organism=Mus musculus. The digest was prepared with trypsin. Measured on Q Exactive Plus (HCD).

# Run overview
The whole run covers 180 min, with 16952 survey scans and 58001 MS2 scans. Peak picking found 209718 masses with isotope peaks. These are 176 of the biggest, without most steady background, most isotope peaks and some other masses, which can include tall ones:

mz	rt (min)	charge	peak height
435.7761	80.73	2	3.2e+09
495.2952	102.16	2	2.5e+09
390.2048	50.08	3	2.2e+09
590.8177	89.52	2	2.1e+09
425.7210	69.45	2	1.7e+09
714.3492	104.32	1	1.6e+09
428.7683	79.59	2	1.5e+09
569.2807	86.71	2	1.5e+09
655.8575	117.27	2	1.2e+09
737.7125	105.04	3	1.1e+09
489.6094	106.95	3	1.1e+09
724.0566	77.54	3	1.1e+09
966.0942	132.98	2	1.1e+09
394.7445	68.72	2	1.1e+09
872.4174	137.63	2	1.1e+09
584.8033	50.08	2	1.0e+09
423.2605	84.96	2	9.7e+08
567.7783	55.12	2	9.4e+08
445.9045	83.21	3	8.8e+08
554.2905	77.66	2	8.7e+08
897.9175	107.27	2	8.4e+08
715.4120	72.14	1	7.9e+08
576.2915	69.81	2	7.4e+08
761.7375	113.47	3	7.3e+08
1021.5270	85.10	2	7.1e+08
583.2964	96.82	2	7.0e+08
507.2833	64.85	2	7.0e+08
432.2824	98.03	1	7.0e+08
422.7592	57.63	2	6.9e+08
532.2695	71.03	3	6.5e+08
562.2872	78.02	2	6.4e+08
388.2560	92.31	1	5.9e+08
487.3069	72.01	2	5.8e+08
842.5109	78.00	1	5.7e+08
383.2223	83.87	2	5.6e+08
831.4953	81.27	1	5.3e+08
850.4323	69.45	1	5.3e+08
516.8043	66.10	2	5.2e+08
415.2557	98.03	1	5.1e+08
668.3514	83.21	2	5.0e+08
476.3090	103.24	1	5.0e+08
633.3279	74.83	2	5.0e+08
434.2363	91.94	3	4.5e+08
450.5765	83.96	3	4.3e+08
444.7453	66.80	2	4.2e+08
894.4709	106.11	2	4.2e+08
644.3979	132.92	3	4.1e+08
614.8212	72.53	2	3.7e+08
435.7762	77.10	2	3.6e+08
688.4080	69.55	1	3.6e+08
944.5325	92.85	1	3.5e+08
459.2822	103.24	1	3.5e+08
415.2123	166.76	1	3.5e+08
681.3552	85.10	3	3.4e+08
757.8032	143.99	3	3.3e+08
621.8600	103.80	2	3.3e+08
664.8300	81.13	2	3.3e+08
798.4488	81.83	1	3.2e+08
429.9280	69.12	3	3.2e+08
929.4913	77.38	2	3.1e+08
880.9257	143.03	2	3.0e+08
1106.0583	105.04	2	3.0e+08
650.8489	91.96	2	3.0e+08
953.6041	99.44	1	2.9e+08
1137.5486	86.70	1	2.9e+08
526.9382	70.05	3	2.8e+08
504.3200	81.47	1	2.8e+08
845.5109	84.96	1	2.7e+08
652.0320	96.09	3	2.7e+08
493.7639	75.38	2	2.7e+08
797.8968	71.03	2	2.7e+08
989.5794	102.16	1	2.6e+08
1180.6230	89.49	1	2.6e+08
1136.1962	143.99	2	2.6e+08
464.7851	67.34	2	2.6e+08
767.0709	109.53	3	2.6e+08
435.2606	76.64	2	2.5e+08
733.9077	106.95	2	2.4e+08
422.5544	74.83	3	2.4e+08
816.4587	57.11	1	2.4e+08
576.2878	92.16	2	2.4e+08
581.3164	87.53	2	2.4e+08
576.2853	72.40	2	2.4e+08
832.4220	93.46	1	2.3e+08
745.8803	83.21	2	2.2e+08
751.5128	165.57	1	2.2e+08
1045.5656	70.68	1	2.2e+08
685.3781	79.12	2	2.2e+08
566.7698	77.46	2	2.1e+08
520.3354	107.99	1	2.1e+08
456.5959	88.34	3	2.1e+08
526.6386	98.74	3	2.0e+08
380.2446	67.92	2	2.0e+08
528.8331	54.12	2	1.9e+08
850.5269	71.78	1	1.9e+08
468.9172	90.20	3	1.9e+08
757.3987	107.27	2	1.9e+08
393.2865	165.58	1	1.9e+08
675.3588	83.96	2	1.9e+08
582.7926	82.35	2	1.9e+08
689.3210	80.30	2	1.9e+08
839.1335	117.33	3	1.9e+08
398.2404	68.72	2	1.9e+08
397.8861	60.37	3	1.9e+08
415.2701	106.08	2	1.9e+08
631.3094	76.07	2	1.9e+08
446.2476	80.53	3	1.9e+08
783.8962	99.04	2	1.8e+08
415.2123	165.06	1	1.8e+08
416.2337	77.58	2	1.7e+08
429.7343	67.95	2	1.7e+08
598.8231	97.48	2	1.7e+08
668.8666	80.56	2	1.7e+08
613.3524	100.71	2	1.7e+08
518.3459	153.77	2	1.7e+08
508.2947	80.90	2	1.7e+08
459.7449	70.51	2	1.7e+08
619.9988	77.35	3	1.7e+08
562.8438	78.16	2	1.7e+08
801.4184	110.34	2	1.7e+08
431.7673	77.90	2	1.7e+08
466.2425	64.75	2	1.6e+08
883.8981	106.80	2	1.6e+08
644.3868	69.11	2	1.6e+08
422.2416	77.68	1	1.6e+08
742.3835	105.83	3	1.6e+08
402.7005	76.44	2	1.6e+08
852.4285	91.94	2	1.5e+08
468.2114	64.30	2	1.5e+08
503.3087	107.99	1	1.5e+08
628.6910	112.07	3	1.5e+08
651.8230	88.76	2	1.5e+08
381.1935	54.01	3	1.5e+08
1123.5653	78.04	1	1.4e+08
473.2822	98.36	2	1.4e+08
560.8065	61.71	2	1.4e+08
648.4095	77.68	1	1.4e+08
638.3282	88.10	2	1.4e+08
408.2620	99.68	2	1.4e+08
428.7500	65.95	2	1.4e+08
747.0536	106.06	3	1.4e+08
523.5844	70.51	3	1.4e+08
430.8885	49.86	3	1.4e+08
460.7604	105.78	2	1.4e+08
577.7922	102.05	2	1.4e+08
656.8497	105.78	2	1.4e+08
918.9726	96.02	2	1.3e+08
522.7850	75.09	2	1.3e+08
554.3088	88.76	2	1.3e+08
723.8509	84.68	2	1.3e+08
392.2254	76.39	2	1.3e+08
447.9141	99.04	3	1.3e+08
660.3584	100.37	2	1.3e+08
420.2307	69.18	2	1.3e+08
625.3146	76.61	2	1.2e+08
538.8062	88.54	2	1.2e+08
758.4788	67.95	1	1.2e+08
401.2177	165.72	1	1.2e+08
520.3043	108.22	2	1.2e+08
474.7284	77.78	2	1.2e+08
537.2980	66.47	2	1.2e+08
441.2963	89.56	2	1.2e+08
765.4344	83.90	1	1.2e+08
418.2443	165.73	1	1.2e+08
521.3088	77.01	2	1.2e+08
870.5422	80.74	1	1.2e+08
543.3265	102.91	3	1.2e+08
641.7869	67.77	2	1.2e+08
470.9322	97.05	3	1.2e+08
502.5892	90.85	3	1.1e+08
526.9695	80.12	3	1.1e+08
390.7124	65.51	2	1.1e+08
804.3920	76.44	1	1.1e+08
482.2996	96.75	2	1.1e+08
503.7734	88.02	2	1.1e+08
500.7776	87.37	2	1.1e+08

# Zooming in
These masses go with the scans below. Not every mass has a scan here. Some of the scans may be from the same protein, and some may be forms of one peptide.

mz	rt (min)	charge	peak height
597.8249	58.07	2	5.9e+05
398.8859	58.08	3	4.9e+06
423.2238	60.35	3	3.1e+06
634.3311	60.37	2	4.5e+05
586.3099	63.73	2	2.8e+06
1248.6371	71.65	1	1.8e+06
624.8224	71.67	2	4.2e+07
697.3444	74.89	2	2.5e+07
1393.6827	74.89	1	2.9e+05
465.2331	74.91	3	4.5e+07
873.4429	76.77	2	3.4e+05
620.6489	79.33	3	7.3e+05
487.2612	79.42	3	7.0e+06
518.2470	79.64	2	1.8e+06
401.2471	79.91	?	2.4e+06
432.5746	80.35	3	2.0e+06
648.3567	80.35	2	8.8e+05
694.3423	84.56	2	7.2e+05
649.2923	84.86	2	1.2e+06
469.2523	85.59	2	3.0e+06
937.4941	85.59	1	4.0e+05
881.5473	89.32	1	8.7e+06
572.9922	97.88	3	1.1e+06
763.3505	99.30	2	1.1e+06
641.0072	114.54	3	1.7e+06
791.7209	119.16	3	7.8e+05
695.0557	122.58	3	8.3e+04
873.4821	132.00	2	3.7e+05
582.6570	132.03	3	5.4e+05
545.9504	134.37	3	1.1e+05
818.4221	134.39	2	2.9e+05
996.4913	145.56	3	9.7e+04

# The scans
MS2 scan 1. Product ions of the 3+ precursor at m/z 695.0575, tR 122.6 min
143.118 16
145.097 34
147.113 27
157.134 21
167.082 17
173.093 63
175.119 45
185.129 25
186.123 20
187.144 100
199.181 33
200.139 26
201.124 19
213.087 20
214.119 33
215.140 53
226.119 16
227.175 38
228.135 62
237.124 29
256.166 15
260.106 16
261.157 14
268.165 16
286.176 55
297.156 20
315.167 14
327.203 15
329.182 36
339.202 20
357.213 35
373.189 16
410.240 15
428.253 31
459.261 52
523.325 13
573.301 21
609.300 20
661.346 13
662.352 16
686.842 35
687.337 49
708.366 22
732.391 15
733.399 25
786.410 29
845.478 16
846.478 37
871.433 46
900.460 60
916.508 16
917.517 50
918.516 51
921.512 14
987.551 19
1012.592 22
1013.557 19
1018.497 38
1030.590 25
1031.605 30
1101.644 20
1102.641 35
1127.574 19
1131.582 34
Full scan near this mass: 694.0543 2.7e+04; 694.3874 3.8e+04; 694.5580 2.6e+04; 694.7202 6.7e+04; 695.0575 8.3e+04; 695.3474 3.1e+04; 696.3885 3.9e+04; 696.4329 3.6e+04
First choice: TLNVVQSVLNINVNNPTNK as its M+2 isotope
Estimated probability: 98%
From: Nucleolar protein 8 (Nol8, Q3UHX0)
Annotation: 147.113 y1; 173.093 y3-NH3++; 187.144 a2; 215.140 b2; 261.157 y2; 297.156 int(VQS-H2O); 315.167 int(VQS); 327.203 int(LNV); 329.182 b3; 410.240 b4-H2O; 428.253 b4; 459.261 y4; 573.301 y5; 687.337 y6; 786.410 y7; 900.460 y8; 1013.557 y9; 1127.574 y10

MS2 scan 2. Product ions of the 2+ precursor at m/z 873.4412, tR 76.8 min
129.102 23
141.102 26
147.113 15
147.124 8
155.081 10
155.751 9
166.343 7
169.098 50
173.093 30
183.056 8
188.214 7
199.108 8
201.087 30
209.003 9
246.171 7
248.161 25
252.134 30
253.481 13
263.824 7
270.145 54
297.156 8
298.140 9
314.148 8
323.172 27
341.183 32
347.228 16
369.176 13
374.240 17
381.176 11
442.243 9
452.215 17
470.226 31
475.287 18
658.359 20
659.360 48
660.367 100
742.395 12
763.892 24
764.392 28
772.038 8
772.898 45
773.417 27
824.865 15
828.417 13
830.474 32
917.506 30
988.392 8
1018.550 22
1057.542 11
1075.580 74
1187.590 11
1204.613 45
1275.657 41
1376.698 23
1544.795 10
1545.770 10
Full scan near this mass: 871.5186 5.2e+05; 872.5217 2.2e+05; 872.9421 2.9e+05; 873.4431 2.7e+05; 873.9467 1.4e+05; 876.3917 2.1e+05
First choice: not identified

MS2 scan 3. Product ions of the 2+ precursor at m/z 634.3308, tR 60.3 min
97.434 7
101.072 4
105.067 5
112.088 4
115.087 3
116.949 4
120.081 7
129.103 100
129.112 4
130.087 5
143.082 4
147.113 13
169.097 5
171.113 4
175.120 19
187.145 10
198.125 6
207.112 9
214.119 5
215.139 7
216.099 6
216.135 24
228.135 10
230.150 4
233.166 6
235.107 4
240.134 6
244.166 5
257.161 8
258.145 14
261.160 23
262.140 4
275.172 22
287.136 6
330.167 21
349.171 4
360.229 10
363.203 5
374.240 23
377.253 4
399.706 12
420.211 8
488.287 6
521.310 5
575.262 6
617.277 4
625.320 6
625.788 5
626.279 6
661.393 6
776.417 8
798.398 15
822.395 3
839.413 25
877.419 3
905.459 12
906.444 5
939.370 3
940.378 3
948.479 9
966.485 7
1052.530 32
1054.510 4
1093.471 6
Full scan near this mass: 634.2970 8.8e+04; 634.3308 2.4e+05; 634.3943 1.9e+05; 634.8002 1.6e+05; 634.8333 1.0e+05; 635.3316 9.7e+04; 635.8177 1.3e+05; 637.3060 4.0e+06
First choice: SKFEDLAKSDK
Estimated probability: 99%
From: High mobility group protein B2 (Hmgb2, P30681)
Annotation: 120.081 F immonium; 129.103 y1-H2O; 130.087 y1-NH3; 147.113 y1; 198.125 b2-H2O; 216.135 b2; 262.140 y2; 349.171 y3; 363.203 b3; 625.320 precursor-H2O++; 661.393 y6; 776.417 y7; 905.459 y8; 1052.530 y9

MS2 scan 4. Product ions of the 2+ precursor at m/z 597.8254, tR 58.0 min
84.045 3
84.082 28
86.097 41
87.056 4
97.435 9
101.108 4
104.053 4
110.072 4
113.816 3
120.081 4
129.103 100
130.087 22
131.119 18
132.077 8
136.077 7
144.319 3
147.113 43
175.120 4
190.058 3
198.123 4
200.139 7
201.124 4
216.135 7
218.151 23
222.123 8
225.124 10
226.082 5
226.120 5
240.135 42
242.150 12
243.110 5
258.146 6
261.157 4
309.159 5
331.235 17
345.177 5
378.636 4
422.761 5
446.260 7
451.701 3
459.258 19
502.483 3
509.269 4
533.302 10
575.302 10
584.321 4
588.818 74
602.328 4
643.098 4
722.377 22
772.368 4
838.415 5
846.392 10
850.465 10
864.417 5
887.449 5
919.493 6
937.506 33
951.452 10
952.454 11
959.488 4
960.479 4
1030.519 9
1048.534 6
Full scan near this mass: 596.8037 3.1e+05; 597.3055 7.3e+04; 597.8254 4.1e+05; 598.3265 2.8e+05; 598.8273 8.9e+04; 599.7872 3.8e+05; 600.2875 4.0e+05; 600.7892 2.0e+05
First choice: EKSKFEDLAK
Estimated probability: 99%
From: High mobility group protein B2 (Hmgb2, P30681)
Annotation: 84.045 E-H2O immonium; 84.082 K-NH3 immonium; 86.097 L/I immonium; 101.108 K immonium; 120.081 F immonium; 129.103 y1-H2O; 130.087 y1-NH3; 147.113 y1; 198.123 int(KS-H2O); 200.139 y2-H2O; 201.124 y2-NH3; 216.135 int(KS); 218.151 y2; 240.135 b2-H2O; 258.146 b2; 331.235 y3; 345.177 b3; 446.260 y4; 533.302 y9++; 575.302 y5; 588.818 precursor-H2O++; 602.328 b5-H2O; 722.377 y6; 846.392 b7-H2O; 850.465 y7; 864.417 b7; 919.493 y8-H2O; 937.506 y8; 959.488 b8-H2O; 960.479 b8-NH3; 1030.519 b9-H2O; 1048.534 b9

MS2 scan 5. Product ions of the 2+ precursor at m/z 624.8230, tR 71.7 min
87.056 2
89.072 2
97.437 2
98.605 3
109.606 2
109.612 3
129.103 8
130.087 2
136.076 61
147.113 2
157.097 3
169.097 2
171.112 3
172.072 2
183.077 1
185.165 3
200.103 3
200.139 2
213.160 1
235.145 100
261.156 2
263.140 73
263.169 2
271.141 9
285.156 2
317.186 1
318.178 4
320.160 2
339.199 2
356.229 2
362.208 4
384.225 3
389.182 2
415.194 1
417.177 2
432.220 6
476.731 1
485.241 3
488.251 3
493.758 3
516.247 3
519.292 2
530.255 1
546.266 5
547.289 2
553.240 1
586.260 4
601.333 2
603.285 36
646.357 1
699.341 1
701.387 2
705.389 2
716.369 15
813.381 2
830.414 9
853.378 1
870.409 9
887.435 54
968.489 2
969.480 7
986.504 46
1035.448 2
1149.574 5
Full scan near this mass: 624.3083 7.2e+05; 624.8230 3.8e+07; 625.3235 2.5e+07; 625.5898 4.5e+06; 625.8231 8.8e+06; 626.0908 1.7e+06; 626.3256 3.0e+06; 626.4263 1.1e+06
First choice: VYVGNLGNNGNK
Estimated probability: 99%
From: Serine/arginine-rich splicing factor 3 (Srsf3, P84104)
Annotation: 87.056 N immonium; 129.103 y1-H2O; 130.087 y1-NH3; 136.076 Y immonium; 147.113 y1; 157.097 int(VG); 171.112 int(LG); 172.072 int(GN); 235.145 a2; 261.156 y2; 263.140 b2; 271.141 int(VGN); 285.156 int(GNL); 318.178 y3; 320.160 int(YVG); 362.208 b3; 384.225 int(VGNL); 415.194 y4-NH3; 432.220 y4; 485.241 y10-NH3++; 493.758 y10++; 516.247 b5-NH3; 546.266 y5; 586.260 y6-NH3; 603.285 y6; 646.357 b6; 699.341 y7-NH3; 716.369 y7; 813.381 y8-NH3; 830.414 y8; 870.409 y9-NH3; 887.435 y9; 969.480 y10-NH3; 986.504 y10; 1149.574 y11

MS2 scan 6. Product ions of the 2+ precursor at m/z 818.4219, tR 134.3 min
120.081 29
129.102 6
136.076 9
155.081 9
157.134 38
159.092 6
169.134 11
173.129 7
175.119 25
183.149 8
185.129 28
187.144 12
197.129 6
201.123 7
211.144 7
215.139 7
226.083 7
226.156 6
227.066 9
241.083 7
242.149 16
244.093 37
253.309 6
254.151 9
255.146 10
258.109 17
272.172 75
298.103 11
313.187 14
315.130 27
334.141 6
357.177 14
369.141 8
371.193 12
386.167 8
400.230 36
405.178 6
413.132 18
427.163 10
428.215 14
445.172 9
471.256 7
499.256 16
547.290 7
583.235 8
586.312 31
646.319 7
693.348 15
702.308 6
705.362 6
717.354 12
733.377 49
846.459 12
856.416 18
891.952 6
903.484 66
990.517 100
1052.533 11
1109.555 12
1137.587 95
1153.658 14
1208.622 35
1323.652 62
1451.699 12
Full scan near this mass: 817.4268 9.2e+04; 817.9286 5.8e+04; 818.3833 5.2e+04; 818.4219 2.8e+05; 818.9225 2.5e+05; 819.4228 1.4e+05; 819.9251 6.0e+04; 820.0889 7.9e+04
First choice: ALQDAFSGLFWQPR
Estimated probability: 99%
From: CDK-activating kinase assembly factor MAT1 (Mnat1, P51949)
Annotation: 120.081 F immonium; 157.134 a2; 159.092 W immonium; 175.119 y1; 185.129 b2; 242.149 int(LQ); 244.093 int(QD); 255.146 y2-NH3; 272.172 y2; 313.187 b3; 315.130 int(QDA); 334.141 int(DAF); 357.177 int(LQD); 400.230 y3; 428.215 b4; 471.256 a5; 499.256 b5; 586.312 y4; 646.319 b6; 717.354 y12-H2O++; 733.377 y5; 846.459 y6; 903.484 y7; 990.517 y8; 1137.587 y9; 1208.622 y10; 1323.652 y11; 1451.699 y12

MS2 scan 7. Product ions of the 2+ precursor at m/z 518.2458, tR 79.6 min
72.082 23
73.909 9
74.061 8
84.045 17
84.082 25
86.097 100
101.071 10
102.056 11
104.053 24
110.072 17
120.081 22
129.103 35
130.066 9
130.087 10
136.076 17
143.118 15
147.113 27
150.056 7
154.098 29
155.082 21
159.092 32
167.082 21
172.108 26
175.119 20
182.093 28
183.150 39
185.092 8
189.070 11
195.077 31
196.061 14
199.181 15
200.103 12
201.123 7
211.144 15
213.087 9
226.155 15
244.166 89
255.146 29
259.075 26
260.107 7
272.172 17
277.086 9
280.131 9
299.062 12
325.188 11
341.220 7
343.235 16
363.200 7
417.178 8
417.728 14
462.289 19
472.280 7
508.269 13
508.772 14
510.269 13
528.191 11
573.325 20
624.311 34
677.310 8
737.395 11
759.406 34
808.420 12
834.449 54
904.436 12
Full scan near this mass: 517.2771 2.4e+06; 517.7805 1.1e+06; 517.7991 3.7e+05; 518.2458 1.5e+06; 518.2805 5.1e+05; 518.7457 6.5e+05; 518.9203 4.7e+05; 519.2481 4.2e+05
First choice: EM[+15.9949]WTEVPK
Estimated probability: 90%
From: Small nuclear ribonucleoprotein Sm D2 (Snrpd2, P62317)
Annotation: 72.082 V immonium; 74.061 T immonium; 84.045 E-H2O immonium; 84.082 K-NH3 immonium; 102.056 a1; 104.053 M immonium; 129.103 y1-H2O; 130.087 y1-NH3; 147.113 y1; 159.092 W immonium; 213.087 b2-CH4SO; 226.155 y2-H2O; 244.166 y2; 259.075 b2-H2O; 277.086 b2; 343.235 y3; 417.178 int(WTE); 472.280 y4; 573.325 y5; 759.406 y6

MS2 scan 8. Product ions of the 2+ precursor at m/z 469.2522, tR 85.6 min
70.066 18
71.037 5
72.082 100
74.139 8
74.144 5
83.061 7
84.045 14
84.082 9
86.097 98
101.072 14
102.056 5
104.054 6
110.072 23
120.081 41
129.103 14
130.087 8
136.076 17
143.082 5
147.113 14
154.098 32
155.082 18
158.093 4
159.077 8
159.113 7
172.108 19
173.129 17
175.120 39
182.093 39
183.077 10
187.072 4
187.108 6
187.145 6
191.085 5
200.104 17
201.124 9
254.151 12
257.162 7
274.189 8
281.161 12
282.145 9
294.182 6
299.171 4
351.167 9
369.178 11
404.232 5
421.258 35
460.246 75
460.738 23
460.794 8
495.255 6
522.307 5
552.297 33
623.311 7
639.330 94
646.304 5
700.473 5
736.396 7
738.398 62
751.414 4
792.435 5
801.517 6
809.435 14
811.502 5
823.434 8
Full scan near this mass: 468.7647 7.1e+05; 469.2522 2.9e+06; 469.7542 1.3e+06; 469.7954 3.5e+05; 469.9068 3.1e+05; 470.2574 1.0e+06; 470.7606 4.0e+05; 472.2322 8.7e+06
First choice: QAVSMFVR
Estimated probability: 99%
From: Alpha-aminoadipic semialdehyde dehydrogenase (Aldh7a1, Q9DBF1)
Annotation: 72.082 V immonium; 84.045 Q-NH3 immonium; 101.072 a1; 104.054 M immonium; 120.081 F immonium; 158.093 y1-NH3; 159.113 int(VS-CO); 172.108 a2; 175.120 y1; 182.093 b2-H2O; 183.077 b2-NH3; 187.108 int(VS); 200.104 b2; 257.162 y2-NH3; 274.189 y2; 281.161 b3-H2O; 282.145 b3-NH3; 299.171 b3; 369.178 b4-NH3; 404.232 y3-NH3; 421.258 y3; 460.246 precursor-H2O++; 460.738 precursor-NH3++; 552.297 y4; 639.330 y5; 646.304 b6-H2O; 738.398 y6; 809.435 y7

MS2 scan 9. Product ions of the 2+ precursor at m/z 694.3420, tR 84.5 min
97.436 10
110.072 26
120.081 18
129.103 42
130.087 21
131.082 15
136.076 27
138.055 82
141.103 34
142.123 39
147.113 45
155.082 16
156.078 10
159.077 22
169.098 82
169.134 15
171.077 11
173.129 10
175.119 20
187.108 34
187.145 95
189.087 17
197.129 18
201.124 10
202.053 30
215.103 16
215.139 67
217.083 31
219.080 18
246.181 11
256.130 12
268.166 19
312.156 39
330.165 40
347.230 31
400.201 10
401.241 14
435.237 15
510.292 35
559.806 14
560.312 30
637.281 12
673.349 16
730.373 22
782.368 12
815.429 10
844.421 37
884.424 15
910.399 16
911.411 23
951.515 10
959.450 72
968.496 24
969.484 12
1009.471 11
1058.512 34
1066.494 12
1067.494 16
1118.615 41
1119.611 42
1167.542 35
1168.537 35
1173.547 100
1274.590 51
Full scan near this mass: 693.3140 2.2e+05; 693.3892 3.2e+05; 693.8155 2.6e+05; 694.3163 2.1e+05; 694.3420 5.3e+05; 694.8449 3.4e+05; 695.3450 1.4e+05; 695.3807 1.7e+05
First choice: ITDVDNGYYTVK
Estimated probability: 99%
From: Zinc finger CCCH-type with G patch domain-containing protein (Zgpat, Q8VDM1)
Annotation: 129.103 y1-H2O; 130.087 y1-NH3; 136.076 Y immonium; 147.113 y1; 173.129 int(TV-CO); 187.108 int(DV-CO); 187.145 a2; 189.087 int(TD-CO); 197.129 b2-H2O; 201.124 int(TV); 215.103 int(DV); 215.139 b2; 217.083 int(TD); 246.181 y2; 312.156 b3-H2O; 330.165 b3; 347.230 y3; 510.292 y4; 673.349 y5; 730.373 y6; 844.421 y7; 959.450 y8; 1058.512 y9; 1173.547 y10; 1274.590 y11

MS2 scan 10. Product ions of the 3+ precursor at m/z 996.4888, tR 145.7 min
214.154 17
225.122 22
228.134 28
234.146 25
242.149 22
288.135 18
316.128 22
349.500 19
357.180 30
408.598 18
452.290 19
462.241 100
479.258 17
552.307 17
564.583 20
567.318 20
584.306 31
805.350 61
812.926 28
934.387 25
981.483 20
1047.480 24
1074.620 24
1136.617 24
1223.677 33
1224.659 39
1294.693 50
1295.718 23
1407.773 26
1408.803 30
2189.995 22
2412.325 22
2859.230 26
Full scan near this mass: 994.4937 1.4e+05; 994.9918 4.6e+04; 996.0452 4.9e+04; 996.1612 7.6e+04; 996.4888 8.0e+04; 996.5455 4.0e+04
First choice: IPENLTETTPIAELTWELEGGNDPMSK as its M+2 isotope
Estimated probability: 60%
Close rivals: anything else (40%)
From: Nucleolar protein 8 (Nol8, Q3UHX0), if the peptide is right
Annotation: 234.146 y2; 357.180 int(ENL); 462.241 y4; 567.318 b5; 805.350 y8; 934.387 y9; 981.483 b9-H2O; 1047.480 y10

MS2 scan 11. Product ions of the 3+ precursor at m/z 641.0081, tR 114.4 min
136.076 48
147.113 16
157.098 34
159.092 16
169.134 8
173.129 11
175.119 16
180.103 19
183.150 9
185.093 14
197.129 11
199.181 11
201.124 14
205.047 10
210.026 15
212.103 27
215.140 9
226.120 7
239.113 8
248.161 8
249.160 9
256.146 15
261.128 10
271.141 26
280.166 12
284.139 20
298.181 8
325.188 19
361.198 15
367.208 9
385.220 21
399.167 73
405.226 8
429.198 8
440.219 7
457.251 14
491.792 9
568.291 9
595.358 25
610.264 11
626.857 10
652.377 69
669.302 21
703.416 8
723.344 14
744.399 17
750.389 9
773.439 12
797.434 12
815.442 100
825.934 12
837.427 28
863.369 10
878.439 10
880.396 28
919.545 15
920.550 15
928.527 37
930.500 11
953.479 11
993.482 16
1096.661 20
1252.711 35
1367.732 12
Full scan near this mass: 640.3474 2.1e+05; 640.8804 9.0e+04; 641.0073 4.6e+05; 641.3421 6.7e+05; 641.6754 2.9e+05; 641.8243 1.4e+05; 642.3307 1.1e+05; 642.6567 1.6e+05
First choice: VGNPWDPNILYGPLHTK
Estimated probability: 99%
From: Alpha-aminoadipic semialdehyde dehydrogenase (Aldh7a1, Q9DBF1)
Annotation: 136.076 Y immonium; 147.113 y1; 157.098 b2; 159.092 W immonium; 212.103 int(NP); 239.113 int(HT); 248.161 y2; 256.146 int(PW-CO); 271.141 b3; 284.139 int(PW); 298.181 y5++; 325.188 int(PNI); 367.208 y3-H2O; 385.220 y3; 399.167 int(PWD); 405.226 int(GPLH); 595.358 y5; 610.264 int(PWDPN); 626.857 y11++; 652.377 y6; 669.302 b6; 723.344 int(PWDPNI); 797.434 y7-H2O; 815.442 y7; 825.934 y14++; 837.427 b15++; 863.369 b8-NH3; 880.396 b8; 928.527 y8; 993.482 b9; 1252.711 y11; 1367.732 y12

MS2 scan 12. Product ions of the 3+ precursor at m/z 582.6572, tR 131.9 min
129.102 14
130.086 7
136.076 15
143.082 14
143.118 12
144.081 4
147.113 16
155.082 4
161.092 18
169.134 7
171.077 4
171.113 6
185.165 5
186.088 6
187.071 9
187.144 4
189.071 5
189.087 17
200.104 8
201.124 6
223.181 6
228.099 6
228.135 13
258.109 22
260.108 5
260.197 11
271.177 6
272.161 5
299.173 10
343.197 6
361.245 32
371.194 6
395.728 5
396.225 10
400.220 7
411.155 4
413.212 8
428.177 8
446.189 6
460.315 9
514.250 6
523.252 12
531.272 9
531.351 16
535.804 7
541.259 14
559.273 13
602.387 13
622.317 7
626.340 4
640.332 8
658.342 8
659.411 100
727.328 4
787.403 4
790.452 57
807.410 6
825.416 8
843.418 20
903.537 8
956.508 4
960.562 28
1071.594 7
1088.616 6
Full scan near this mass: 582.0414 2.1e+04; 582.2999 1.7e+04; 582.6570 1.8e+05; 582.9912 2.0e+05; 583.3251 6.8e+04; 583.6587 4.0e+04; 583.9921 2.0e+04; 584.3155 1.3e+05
First choice: STGEALVQGLMGAAVTLK
Estimated probability: 99%
From: Ubiquinone biosynthesis protein COQ9, mitochondrial (Coq9, Q8K1Z0)
Annotation: 129.102 y1-H2O; 130.086 y1-NH3; 143.082 int(AA); 143.118 int(GL-CO); 147.113 y1; 161.092 a2; 171.077 b2-H2O; 171.113 int(GL); 186.088 int(QG); 187.071 int(GE); 189.071 int(MG); 189.087 b2; 200.104 int(GAA); 201.124 int(VT); 228.099 b3-H2O; 228.135 int(VQ); 258.109 int(GEA); 260.108 int(MGA); 260.197 y2; 272.161 int(AVT); 299.173 int(QGL); 343.197 int(AAVT); 361.245 y3; 371.194 int(GEAL); 395.728 y8++; 428.177 b5-H2O; 446.189 b5; 460.315 y4; 531.351 y5; 535.804 y11-H2O++; 541.259 b6-H2O; 559.273 b6; 602.387 y6; 640.332 b7-H2O; 658.342 b7; 659.411 y7; 790.452 y8; 825.416 b9-H2O; 843.418 b9; 903.537 y9; 956.508 b10; 960.562 y10; 1071.594 y11-NH3; 1088.616 y11

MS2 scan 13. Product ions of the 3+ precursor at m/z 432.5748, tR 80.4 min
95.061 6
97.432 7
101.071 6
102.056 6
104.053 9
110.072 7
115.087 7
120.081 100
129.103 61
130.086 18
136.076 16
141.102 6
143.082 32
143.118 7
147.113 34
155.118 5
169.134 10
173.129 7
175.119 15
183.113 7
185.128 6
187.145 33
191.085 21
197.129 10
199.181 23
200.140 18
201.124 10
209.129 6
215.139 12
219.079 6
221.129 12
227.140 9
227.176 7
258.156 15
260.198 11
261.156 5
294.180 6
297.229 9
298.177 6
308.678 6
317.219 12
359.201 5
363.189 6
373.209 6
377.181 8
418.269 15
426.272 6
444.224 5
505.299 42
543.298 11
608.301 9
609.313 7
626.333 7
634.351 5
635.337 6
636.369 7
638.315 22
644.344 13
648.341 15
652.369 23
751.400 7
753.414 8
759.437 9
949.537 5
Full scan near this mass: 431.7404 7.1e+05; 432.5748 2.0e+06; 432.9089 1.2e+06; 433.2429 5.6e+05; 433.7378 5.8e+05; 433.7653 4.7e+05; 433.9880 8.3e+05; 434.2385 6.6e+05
First choice: SMKPVTFSTGIK
Estimated probability: 99%
From: CDK-activating kinase assembly factor MAT1 (Mnat1, P51949)
Annotation: 104.053 M immonium; 120.081 F immonium; 129.103 y1-H2O; 130.086 y1-NH3; 147.113 y1; 169.134 int(PV-CO); 191.085 a2; 197.129 int(PV); 201.124 y4-NH3++; 219.079 b2; 260.198 y2; 298.177 int(PVT); 317.219 y3; 418.269 y4; 426.272 int(KPVT); 444.224 b4; 505.299 y5; 543.298 b5; 626.333 b6-H2O; 634.351 y6-H2O; 635.337 y6-NH3; 644.344 b6; 652.369 y6; 753.414 y7; 949.537 y9

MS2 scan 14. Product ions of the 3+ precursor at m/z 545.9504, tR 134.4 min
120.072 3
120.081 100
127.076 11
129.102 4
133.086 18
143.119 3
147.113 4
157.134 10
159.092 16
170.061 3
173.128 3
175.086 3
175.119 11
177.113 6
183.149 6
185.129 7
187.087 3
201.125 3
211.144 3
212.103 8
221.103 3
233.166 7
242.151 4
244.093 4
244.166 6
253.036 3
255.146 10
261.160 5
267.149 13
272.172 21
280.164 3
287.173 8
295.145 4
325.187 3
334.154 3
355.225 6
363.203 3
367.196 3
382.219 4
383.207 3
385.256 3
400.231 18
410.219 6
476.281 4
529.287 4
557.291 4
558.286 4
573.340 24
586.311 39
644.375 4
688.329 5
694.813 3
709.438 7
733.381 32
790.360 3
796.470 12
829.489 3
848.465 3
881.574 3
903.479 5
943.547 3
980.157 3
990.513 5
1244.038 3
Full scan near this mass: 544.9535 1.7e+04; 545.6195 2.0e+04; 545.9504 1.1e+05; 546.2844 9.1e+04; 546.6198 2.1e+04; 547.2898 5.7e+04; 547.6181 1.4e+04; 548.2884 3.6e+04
Same neutral mass as scan 6, at another charge and at about the same time. Shared peaks include scan 6's b2, y1, y2, y3, y4, y5, y7 and y8.
First choice: ALQDAFSGLFWQPR
Estimated probability: 99%
From: CDK-activating kinase assembly factor MAT1 (Mnat1, P51949)
Annotation: 120.081 F immonium; 157.134 a2; 159.092 W immonium; 175.119 y1; 185.129 b2; 233.166 int(LF-CO); 242.151 int(LQ); 244.093 int(QD); 255.146 y2-NH3; 261.160 int(LF); 272.172 y2; 334.154 int(FW); 367.196 y5++; 382.219 y3-H2O; 383.207 y3-NH3; 400.231 y3; 586.311 y4; 733.381 y5; 903.479 y7; 990.513 y8

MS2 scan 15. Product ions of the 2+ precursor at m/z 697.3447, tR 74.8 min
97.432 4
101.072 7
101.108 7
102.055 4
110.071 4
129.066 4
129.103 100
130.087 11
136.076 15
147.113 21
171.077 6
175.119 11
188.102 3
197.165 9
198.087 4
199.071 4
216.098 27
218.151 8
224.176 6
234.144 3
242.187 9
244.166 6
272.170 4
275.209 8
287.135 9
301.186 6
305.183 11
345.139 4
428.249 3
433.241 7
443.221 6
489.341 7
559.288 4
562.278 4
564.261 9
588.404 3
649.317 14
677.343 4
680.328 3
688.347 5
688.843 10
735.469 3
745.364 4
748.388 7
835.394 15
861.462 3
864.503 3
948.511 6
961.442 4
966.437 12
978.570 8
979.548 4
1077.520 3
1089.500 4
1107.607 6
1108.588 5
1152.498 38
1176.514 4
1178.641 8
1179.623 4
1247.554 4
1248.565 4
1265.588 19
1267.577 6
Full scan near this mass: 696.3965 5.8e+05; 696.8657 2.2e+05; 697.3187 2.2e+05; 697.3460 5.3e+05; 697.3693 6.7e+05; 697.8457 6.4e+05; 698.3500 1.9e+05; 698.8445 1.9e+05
First choice: KLGEMWSEQSAK
Estimated probability: 99%
From: High mobility group protein B2 (Hmgb2, P30681)
Annotation: 101.072 Q immonium; 101.108 a1; 102.055 E immonium; 129.103 y1-H2O; 130.087 y1-NH3; 147.113 y1; 218.151 y2; 224.176 b2-H2O; 242.187 b2; 287.135 int(QSA); 305.183 y3; 345.139 int(SEQ); 428.249 b4; 433.241 y4; 559.288 b5; 562.278 y5; 649.317 y6; 688.347 precursor-H2O++; 745.364 b6; 835.394 y7; 961.442 b8; 966.437 y8; 1089.500 b9; 1152.498 y10; 1176.514 b10; 1247.554 b11; 1248.565 y11-NH3; 1265.588 y11

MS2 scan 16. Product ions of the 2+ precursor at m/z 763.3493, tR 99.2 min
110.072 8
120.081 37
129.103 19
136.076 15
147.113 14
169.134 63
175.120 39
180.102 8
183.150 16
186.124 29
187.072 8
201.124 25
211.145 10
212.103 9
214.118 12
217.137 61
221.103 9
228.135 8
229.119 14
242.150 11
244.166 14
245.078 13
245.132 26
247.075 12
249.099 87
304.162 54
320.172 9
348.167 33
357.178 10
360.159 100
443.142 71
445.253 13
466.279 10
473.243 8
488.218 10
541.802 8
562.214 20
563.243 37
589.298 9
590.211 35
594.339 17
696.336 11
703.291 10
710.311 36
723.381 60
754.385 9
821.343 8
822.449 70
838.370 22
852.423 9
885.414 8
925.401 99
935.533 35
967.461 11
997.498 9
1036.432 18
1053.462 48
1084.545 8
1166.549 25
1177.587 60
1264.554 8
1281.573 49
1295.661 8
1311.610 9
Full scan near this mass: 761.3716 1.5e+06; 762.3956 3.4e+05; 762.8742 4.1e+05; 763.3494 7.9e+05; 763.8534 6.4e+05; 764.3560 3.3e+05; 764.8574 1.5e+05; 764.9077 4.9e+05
First choice: LMDLQSQFGSDER
Estimated probability: 90%
From: Nucleolar protein 8 (Nol8, Q3UHX0)
Annotation: 120.081 F immonium; 175.120 y1; 201.124 int(DL-CO); 217.137 a2; 229.119 int(DL); 242.150 int(LQ); 245.078 int(DE); 245.132 b2; 247.075 int(MD); 304.162 y2; 357.178 int(DLQ); 360.159 b3; 473.243 b4; 488.218 int(MDLQ); 563.243 y5; 710.311 y6; 821.343 y7-NH3; 838.370 y7; 925.401 y8; 1036.432 y9-NH3; 1053.462 y9; 1166.549 y10; 1264.554 y11-NH3; 1281.573 y11

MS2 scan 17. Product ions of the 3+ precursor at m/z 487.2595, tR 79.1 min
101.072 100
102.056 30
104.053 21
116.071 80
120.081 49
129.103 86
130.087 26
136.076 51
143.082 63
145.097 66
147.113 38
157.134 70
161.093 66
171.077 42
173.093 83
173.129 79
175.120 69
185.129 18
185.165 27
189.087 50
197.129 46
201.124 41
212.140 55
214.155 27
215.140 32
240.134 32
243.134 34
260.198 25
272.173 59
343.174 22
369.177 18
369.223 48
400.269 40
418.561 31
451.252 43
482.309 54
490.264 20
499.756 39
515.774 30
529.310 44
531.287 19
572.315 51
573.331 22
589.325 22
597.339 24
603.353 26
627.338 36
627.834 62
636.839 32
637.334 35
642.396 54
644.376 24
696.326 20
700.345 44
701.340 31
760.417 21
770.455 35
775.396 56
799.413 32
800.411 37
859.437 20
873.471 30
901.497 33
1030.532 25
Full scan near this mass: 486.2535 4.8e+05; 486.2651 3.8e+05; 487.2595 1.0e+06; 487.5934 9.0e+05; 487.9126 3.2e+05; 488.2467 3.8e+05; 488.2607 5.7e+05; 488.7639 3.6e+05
First choice: STQLEMQLEKPR
Estimated probability: 99%
From: CDK-activating kinase assembly factor MAT1 (Mnat1, P51949)
Annotation: 101.072 Q immonium; 102.056 E immonium; 104.053 M immonium; 161.093 a2; 171.077 b2-H2O; 175.120 y1; 189.087 b2; 272.173 y2; 400.269 y3; 451.252 y7++; 515.774 y8++; 529.310 y4; 572.315 y9++; 627.338 y10-H2O++; 627.834 y10-NH3++; 642.396 y5; 770.455 y6; 901.497 y7; 1030.532 y8

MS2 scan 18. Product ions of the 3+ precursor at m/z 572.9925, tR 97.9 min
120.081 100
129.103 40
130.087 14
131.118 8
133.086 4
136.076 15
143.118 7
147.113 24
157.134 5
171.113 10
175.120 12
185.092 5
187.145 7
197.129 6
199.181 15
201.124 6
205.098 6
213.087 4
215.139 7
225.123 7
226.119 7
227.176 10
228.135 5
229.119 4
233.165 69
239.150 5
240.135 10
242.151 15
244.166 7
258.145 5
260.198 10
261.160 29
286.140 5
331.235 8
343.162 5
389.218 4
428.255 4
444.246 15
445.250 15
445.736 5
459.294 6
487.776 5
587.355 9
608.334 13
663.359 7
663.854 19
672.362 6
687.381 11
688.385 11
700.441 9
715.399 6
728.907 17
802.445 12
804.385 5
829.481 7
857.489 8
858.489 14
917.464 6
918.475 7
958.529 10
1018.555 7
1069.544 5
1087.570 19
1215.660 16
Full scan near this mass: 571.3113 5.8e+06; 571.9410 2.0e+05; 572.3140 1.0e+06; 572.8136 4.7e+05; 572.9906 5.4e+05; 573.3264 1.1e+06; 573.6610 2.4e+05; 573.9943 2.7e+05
First choice: LFIQKEEELQQALK
Estimated probability: 99%
From: CDK-activating kinase assembly factor MAT1 (Mnat1, P51949)
Annotation: 120.081 F immonium; 129.103 y1-H2O; 130.087 y1-NH3; 147.113 y1; 233.165 a2; 240.135 int(KE-H2O); 242.151 int(IQ); 258.145 int(KE); 260.198 y2; 261.160 b2; 331.235 y3; 389.218 int(FIQ); 459.294 y4; 587.355 y5; 608.334 y10++; 663.359 y11-H2O++; 663.854 y11-NH3++; 672.362 y11++; 700.441 y6; 728.907 y12++; 802.445 y13++; 829.481 y7; 958.529 y8; 1069.544 y9-H2O; 1087.570 y9; 1215.660 y10

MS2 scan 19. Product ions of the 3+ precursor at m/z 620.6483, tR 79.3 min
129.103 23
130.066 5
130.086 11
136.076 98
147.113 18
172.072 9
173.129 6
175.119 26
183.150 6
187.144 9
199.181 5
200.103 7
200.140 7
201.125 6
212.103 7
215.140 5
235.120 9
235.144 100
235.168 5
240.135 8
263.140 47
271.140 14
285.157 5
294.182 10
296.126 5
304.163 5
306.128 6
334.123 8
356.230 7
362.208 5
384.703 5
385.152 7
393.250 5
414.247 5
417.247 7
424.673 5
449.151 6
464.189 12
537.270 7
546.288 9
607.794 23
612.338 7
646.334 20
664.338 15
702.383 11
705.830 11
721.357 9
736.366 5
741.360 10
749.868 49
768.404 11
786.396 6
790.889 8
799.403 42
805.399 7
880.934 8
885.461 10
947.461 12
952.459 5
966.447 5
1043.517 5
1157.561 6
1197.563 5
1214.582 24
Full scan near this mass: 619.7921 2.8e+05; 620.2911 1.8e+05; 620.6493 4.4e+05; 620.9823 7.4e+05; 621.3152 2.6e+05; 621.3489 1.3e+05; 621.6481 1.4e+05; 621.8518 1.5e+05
First choice: VYVGNLGNN[-17.0265]GNKTELER
Estimated probability: 30%
Close rivals: VYVGNLGNNGN[-17.0265]KTELER (30%); VYVGNLGN[-17.0265]NGNKTELER (15%); anything else (25%)
The doubt is over which residue is modified.
From: Serine/arginine-rich splicing factor 3 (Srsf3, P84104), if the peptide is right
Annotation for the first candidate: 136.076 Y immonium; 172.072 int(GN); 175.119 y1; 235.144 a2; 263.140 b2; 271.140 int(VGN); 285.157 int(GNL); 304.163 y2; 362.208 b3; 417.247 y3; 546.288 y4; 607.794 y11++; 664.338 y12++; 721.357 y13++; 741.360 y14-NH3++; 749.868 y14++; 790.889 y15-NH3++; 799.403 y15++; 880.934 y16++; 1043.517 y9; 1157.561 y10; 1197.563 y11-NH3; 1214.582 y11

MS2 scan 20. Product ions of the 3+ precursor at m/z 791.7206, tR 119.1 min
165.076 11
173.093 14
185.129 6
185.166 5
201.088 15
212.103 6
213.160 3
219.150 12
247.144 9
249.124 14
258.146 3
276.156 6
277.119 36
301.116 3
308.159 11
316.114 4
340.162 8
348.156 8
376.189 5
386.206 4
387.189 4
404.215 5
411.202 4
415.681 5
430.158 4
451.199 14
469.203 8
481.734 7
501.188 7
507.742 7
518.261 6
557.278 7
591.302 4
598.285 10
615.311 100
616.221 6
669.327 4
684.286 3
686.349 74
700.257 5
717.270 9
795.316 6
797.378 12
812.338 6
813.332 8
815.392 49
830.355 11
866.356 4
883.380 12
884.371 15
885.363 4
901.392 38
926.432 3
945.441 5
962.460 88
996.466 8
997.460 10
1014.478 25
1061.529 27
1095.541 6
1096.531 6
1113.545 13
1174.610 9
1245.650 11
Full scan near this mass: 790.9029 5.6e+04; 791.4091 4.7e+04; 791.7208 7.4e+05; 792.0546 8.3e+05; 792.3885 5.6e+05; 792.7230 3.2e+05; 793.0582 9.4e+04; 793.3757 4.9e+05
First choice: no confident match

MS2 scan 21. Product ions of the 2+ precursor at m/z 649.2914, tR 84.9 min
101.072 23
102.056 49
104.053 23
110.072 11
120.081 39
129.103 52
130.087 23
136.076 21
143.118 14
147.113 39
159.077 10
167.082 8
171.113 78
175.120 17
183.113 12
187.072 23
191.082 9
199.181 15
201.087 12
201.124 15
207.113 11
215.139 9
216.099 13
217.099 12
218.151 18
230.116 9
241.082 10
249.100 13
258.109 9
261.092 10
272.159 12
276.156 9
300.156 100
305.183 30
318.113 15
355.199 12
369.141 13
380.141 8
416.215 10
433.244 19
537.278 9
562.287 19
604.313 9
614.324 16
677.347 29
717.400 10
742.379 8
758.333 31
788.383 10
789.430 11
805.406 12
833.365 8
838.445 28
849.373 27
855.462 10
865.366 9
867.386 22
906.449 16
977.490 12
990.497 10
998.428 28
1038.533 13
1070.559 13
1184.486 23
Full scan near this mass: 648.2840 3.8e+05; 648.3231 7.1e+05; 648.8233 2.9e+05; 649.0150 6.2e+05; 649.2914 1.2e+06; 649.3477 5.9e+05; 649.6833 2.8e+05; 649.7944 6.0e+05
Relative to scan 15, this peptide measures about 96.11 Da lighter. The peaks in common include that scan's y1, y2, y3, y4 and y5.
First choice: LGEMW[+31.9898]SEQSAK
Estimated probability: 90%
From: High mobility group protein B2 (Hmgb2, P30681)
Annotation: 101.072 Q immonium; 102.056 E immonium; 104.053 M immonium; 129.103 y1-H2O; 130.087 y1-NH3; 143.118 a2; 147.113 y1; 159.077 int(SA); 171.113 b2; 187.072 int(GE); 201.124 y2-NH3; 216.099 int(QS); 218.151 y2; 230.116 int(EQ-CO); 258.109 int(EQ); 261.092 int(EM); 272.159 a3; 300.156 b3; 305.183 y3; 318.113 int(GEM); 416.215 y4-NH3; 433.244 y4; 562.287 y5; 849.373 y7-H2O; 867.386 y7; 998.428 y8; 1184.486 y10

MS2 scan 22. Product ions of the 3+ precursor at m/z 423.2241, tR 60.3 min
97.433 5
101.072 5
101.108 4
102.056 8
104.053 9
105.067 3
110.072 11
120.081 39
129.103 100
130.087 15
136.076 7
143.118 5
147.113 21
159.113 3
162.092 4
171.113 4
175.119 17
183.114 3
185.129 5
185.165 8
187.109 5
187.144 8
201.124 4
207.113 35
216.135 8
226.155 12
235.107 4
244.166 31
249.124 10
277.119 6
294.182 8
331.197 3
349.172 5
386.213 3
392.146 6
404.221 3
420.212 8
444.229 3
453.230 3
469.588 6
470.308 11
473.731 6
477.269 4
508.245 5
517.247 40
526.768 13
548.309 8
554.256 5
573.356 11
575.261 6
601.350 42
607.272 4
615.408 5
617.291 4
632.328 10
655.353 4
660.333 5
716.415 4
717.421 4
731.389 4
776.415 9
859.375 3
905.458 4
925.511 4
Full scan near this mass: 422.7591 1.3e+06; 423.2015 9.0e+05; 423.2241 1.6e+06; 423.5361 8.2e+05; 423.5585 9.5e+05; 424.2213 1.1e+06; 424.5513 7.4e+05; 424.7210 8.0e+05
Same neutral mass as scan 3, in a different charge state and at about the same time. Shared peaks include that scan's b2, y1, y3, y7 and y8.
First choice: SKFEDLAKSDK
Estimated probability: 99%
From: High mobility group protein B2 (Hmgb2, P30681)
Annotation: 101.108 K immonium; 102.056 E immonium; 120.081 F immonium; 129.103 y1-H2O; 130.087 y1-NH3; 147.113 y1; 216.135 b2; 331.197 y6++; 349.172 y3; 392.146 int(FED); 444.229 y8-H2O++; 453.230 y8++; 477.269 y4; 526.768 y9++; 548.309 y5; 607.272 b5; 776.415 y7; 905.458 y8

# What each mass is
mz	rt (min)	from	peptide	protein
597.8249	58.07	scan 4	EKSKFEDLAK	Hmgb2
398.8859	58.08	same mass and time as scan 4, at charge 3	EKSKFEDLAK	Hmgb2
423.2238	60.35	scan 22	SKFEDLAKSDK	Hmgb2
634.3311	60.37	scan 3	SKFEDLAKSDK	Hmgb2
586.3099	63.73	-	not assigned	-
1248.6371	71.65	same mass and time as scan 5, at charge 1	VYVGNLGNNGNK	Srsf3
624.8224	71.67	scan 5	VYVGNLGNNGNK	Srsf3
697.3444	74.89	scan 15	KLGEMWSEQSAK	Hmgb2
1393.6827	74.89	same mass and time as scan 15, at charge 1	KLGEMWSEQSAK	Hmgb2
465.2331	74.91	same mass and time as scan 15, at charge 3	KLGEMWSEQSAK	Hmgb2
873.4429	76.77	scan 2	not assigned	-
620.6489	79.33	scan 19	VYVGNLGNN[-17.0265]GNKTELER (only a guess)	Srsf3, if the peptide is right
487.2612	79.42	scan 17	STQLEMQLEKPR	Mnat1
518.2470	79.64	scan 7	EM[+15.9949]WTEVPK	Snrpd2
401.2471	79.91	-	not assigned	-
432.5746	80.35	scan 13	SMKPVTFSTGIK	Mnat1
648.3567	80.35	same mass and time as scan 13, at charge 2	SMKPVTFSTGIK	Mnat1
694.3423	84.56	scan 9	ITDVDNGYYTVK	Zgpat
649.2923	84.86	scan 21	LGEMW[+31.9898]SEQSAK	Hmgb2
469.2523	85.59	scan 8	QAVSMFVR	Aldh7a1
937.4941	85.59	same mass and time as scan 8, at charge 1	QAVSMFVR	Aldh7a1
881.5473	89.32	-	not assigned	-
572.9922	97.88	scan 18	LFIQKEEELQQALK	Mnat1
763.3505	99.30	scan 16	LMDLQSQFGSDER	Nol8
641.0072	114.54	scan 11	VGNPWDPNILYGPLHTK	Aldh7a1
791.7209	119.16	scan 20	not assigned	-
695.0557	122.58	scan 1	TLNVVQSVLNINVNNPTNK as its M+2 isotope	Nol8
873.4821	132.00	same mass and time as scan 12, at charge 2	STGEALVQGLMGAAVTLK	Coq9
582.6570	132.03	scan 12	STGEALVQGLMGAAVTLK	Coq9
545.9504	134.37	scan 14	ALQDAFSGLFWQPR	Mnat1
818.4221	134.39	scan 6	ALQDAFSGLFWQPR	Mnat1
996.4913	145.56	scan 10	IPENLTETTPIAELTWELEGGNDPMSK as its M+2 isotope (uncertain)	Nol8, if the peptide is right

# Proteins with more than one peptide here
- Scans 1 and 16: 2 peptides of Nucleolar protein 8 (Nol8, Q3UHX0). These scans cover residues 848-860 and 896-914 of its 1147 residues. Scan 10 may belong here too.
- Scans 3, 4, 15, 21 and 22: 4 peptides of High mobility group protein B2 (Hmgb2, P30681). These scans cover residues 56-68 and 128-139 of its 210 residues.
- Scans 6, 13, 14, 17 and 18: 4 peptides of CDK-activating kinase assembly factor MAT1 (Mnat1, P51949). These scans cover residues 163-176, 205-228 and 296-309 of its 309 residues.
- Scans 8 and 11: 2 peptides of Alpha-aminoadipic semialdehyde dehydrogenase (Aldh7a1, Q9DBF1). These scans cover residues 359-383 of its 539 residues.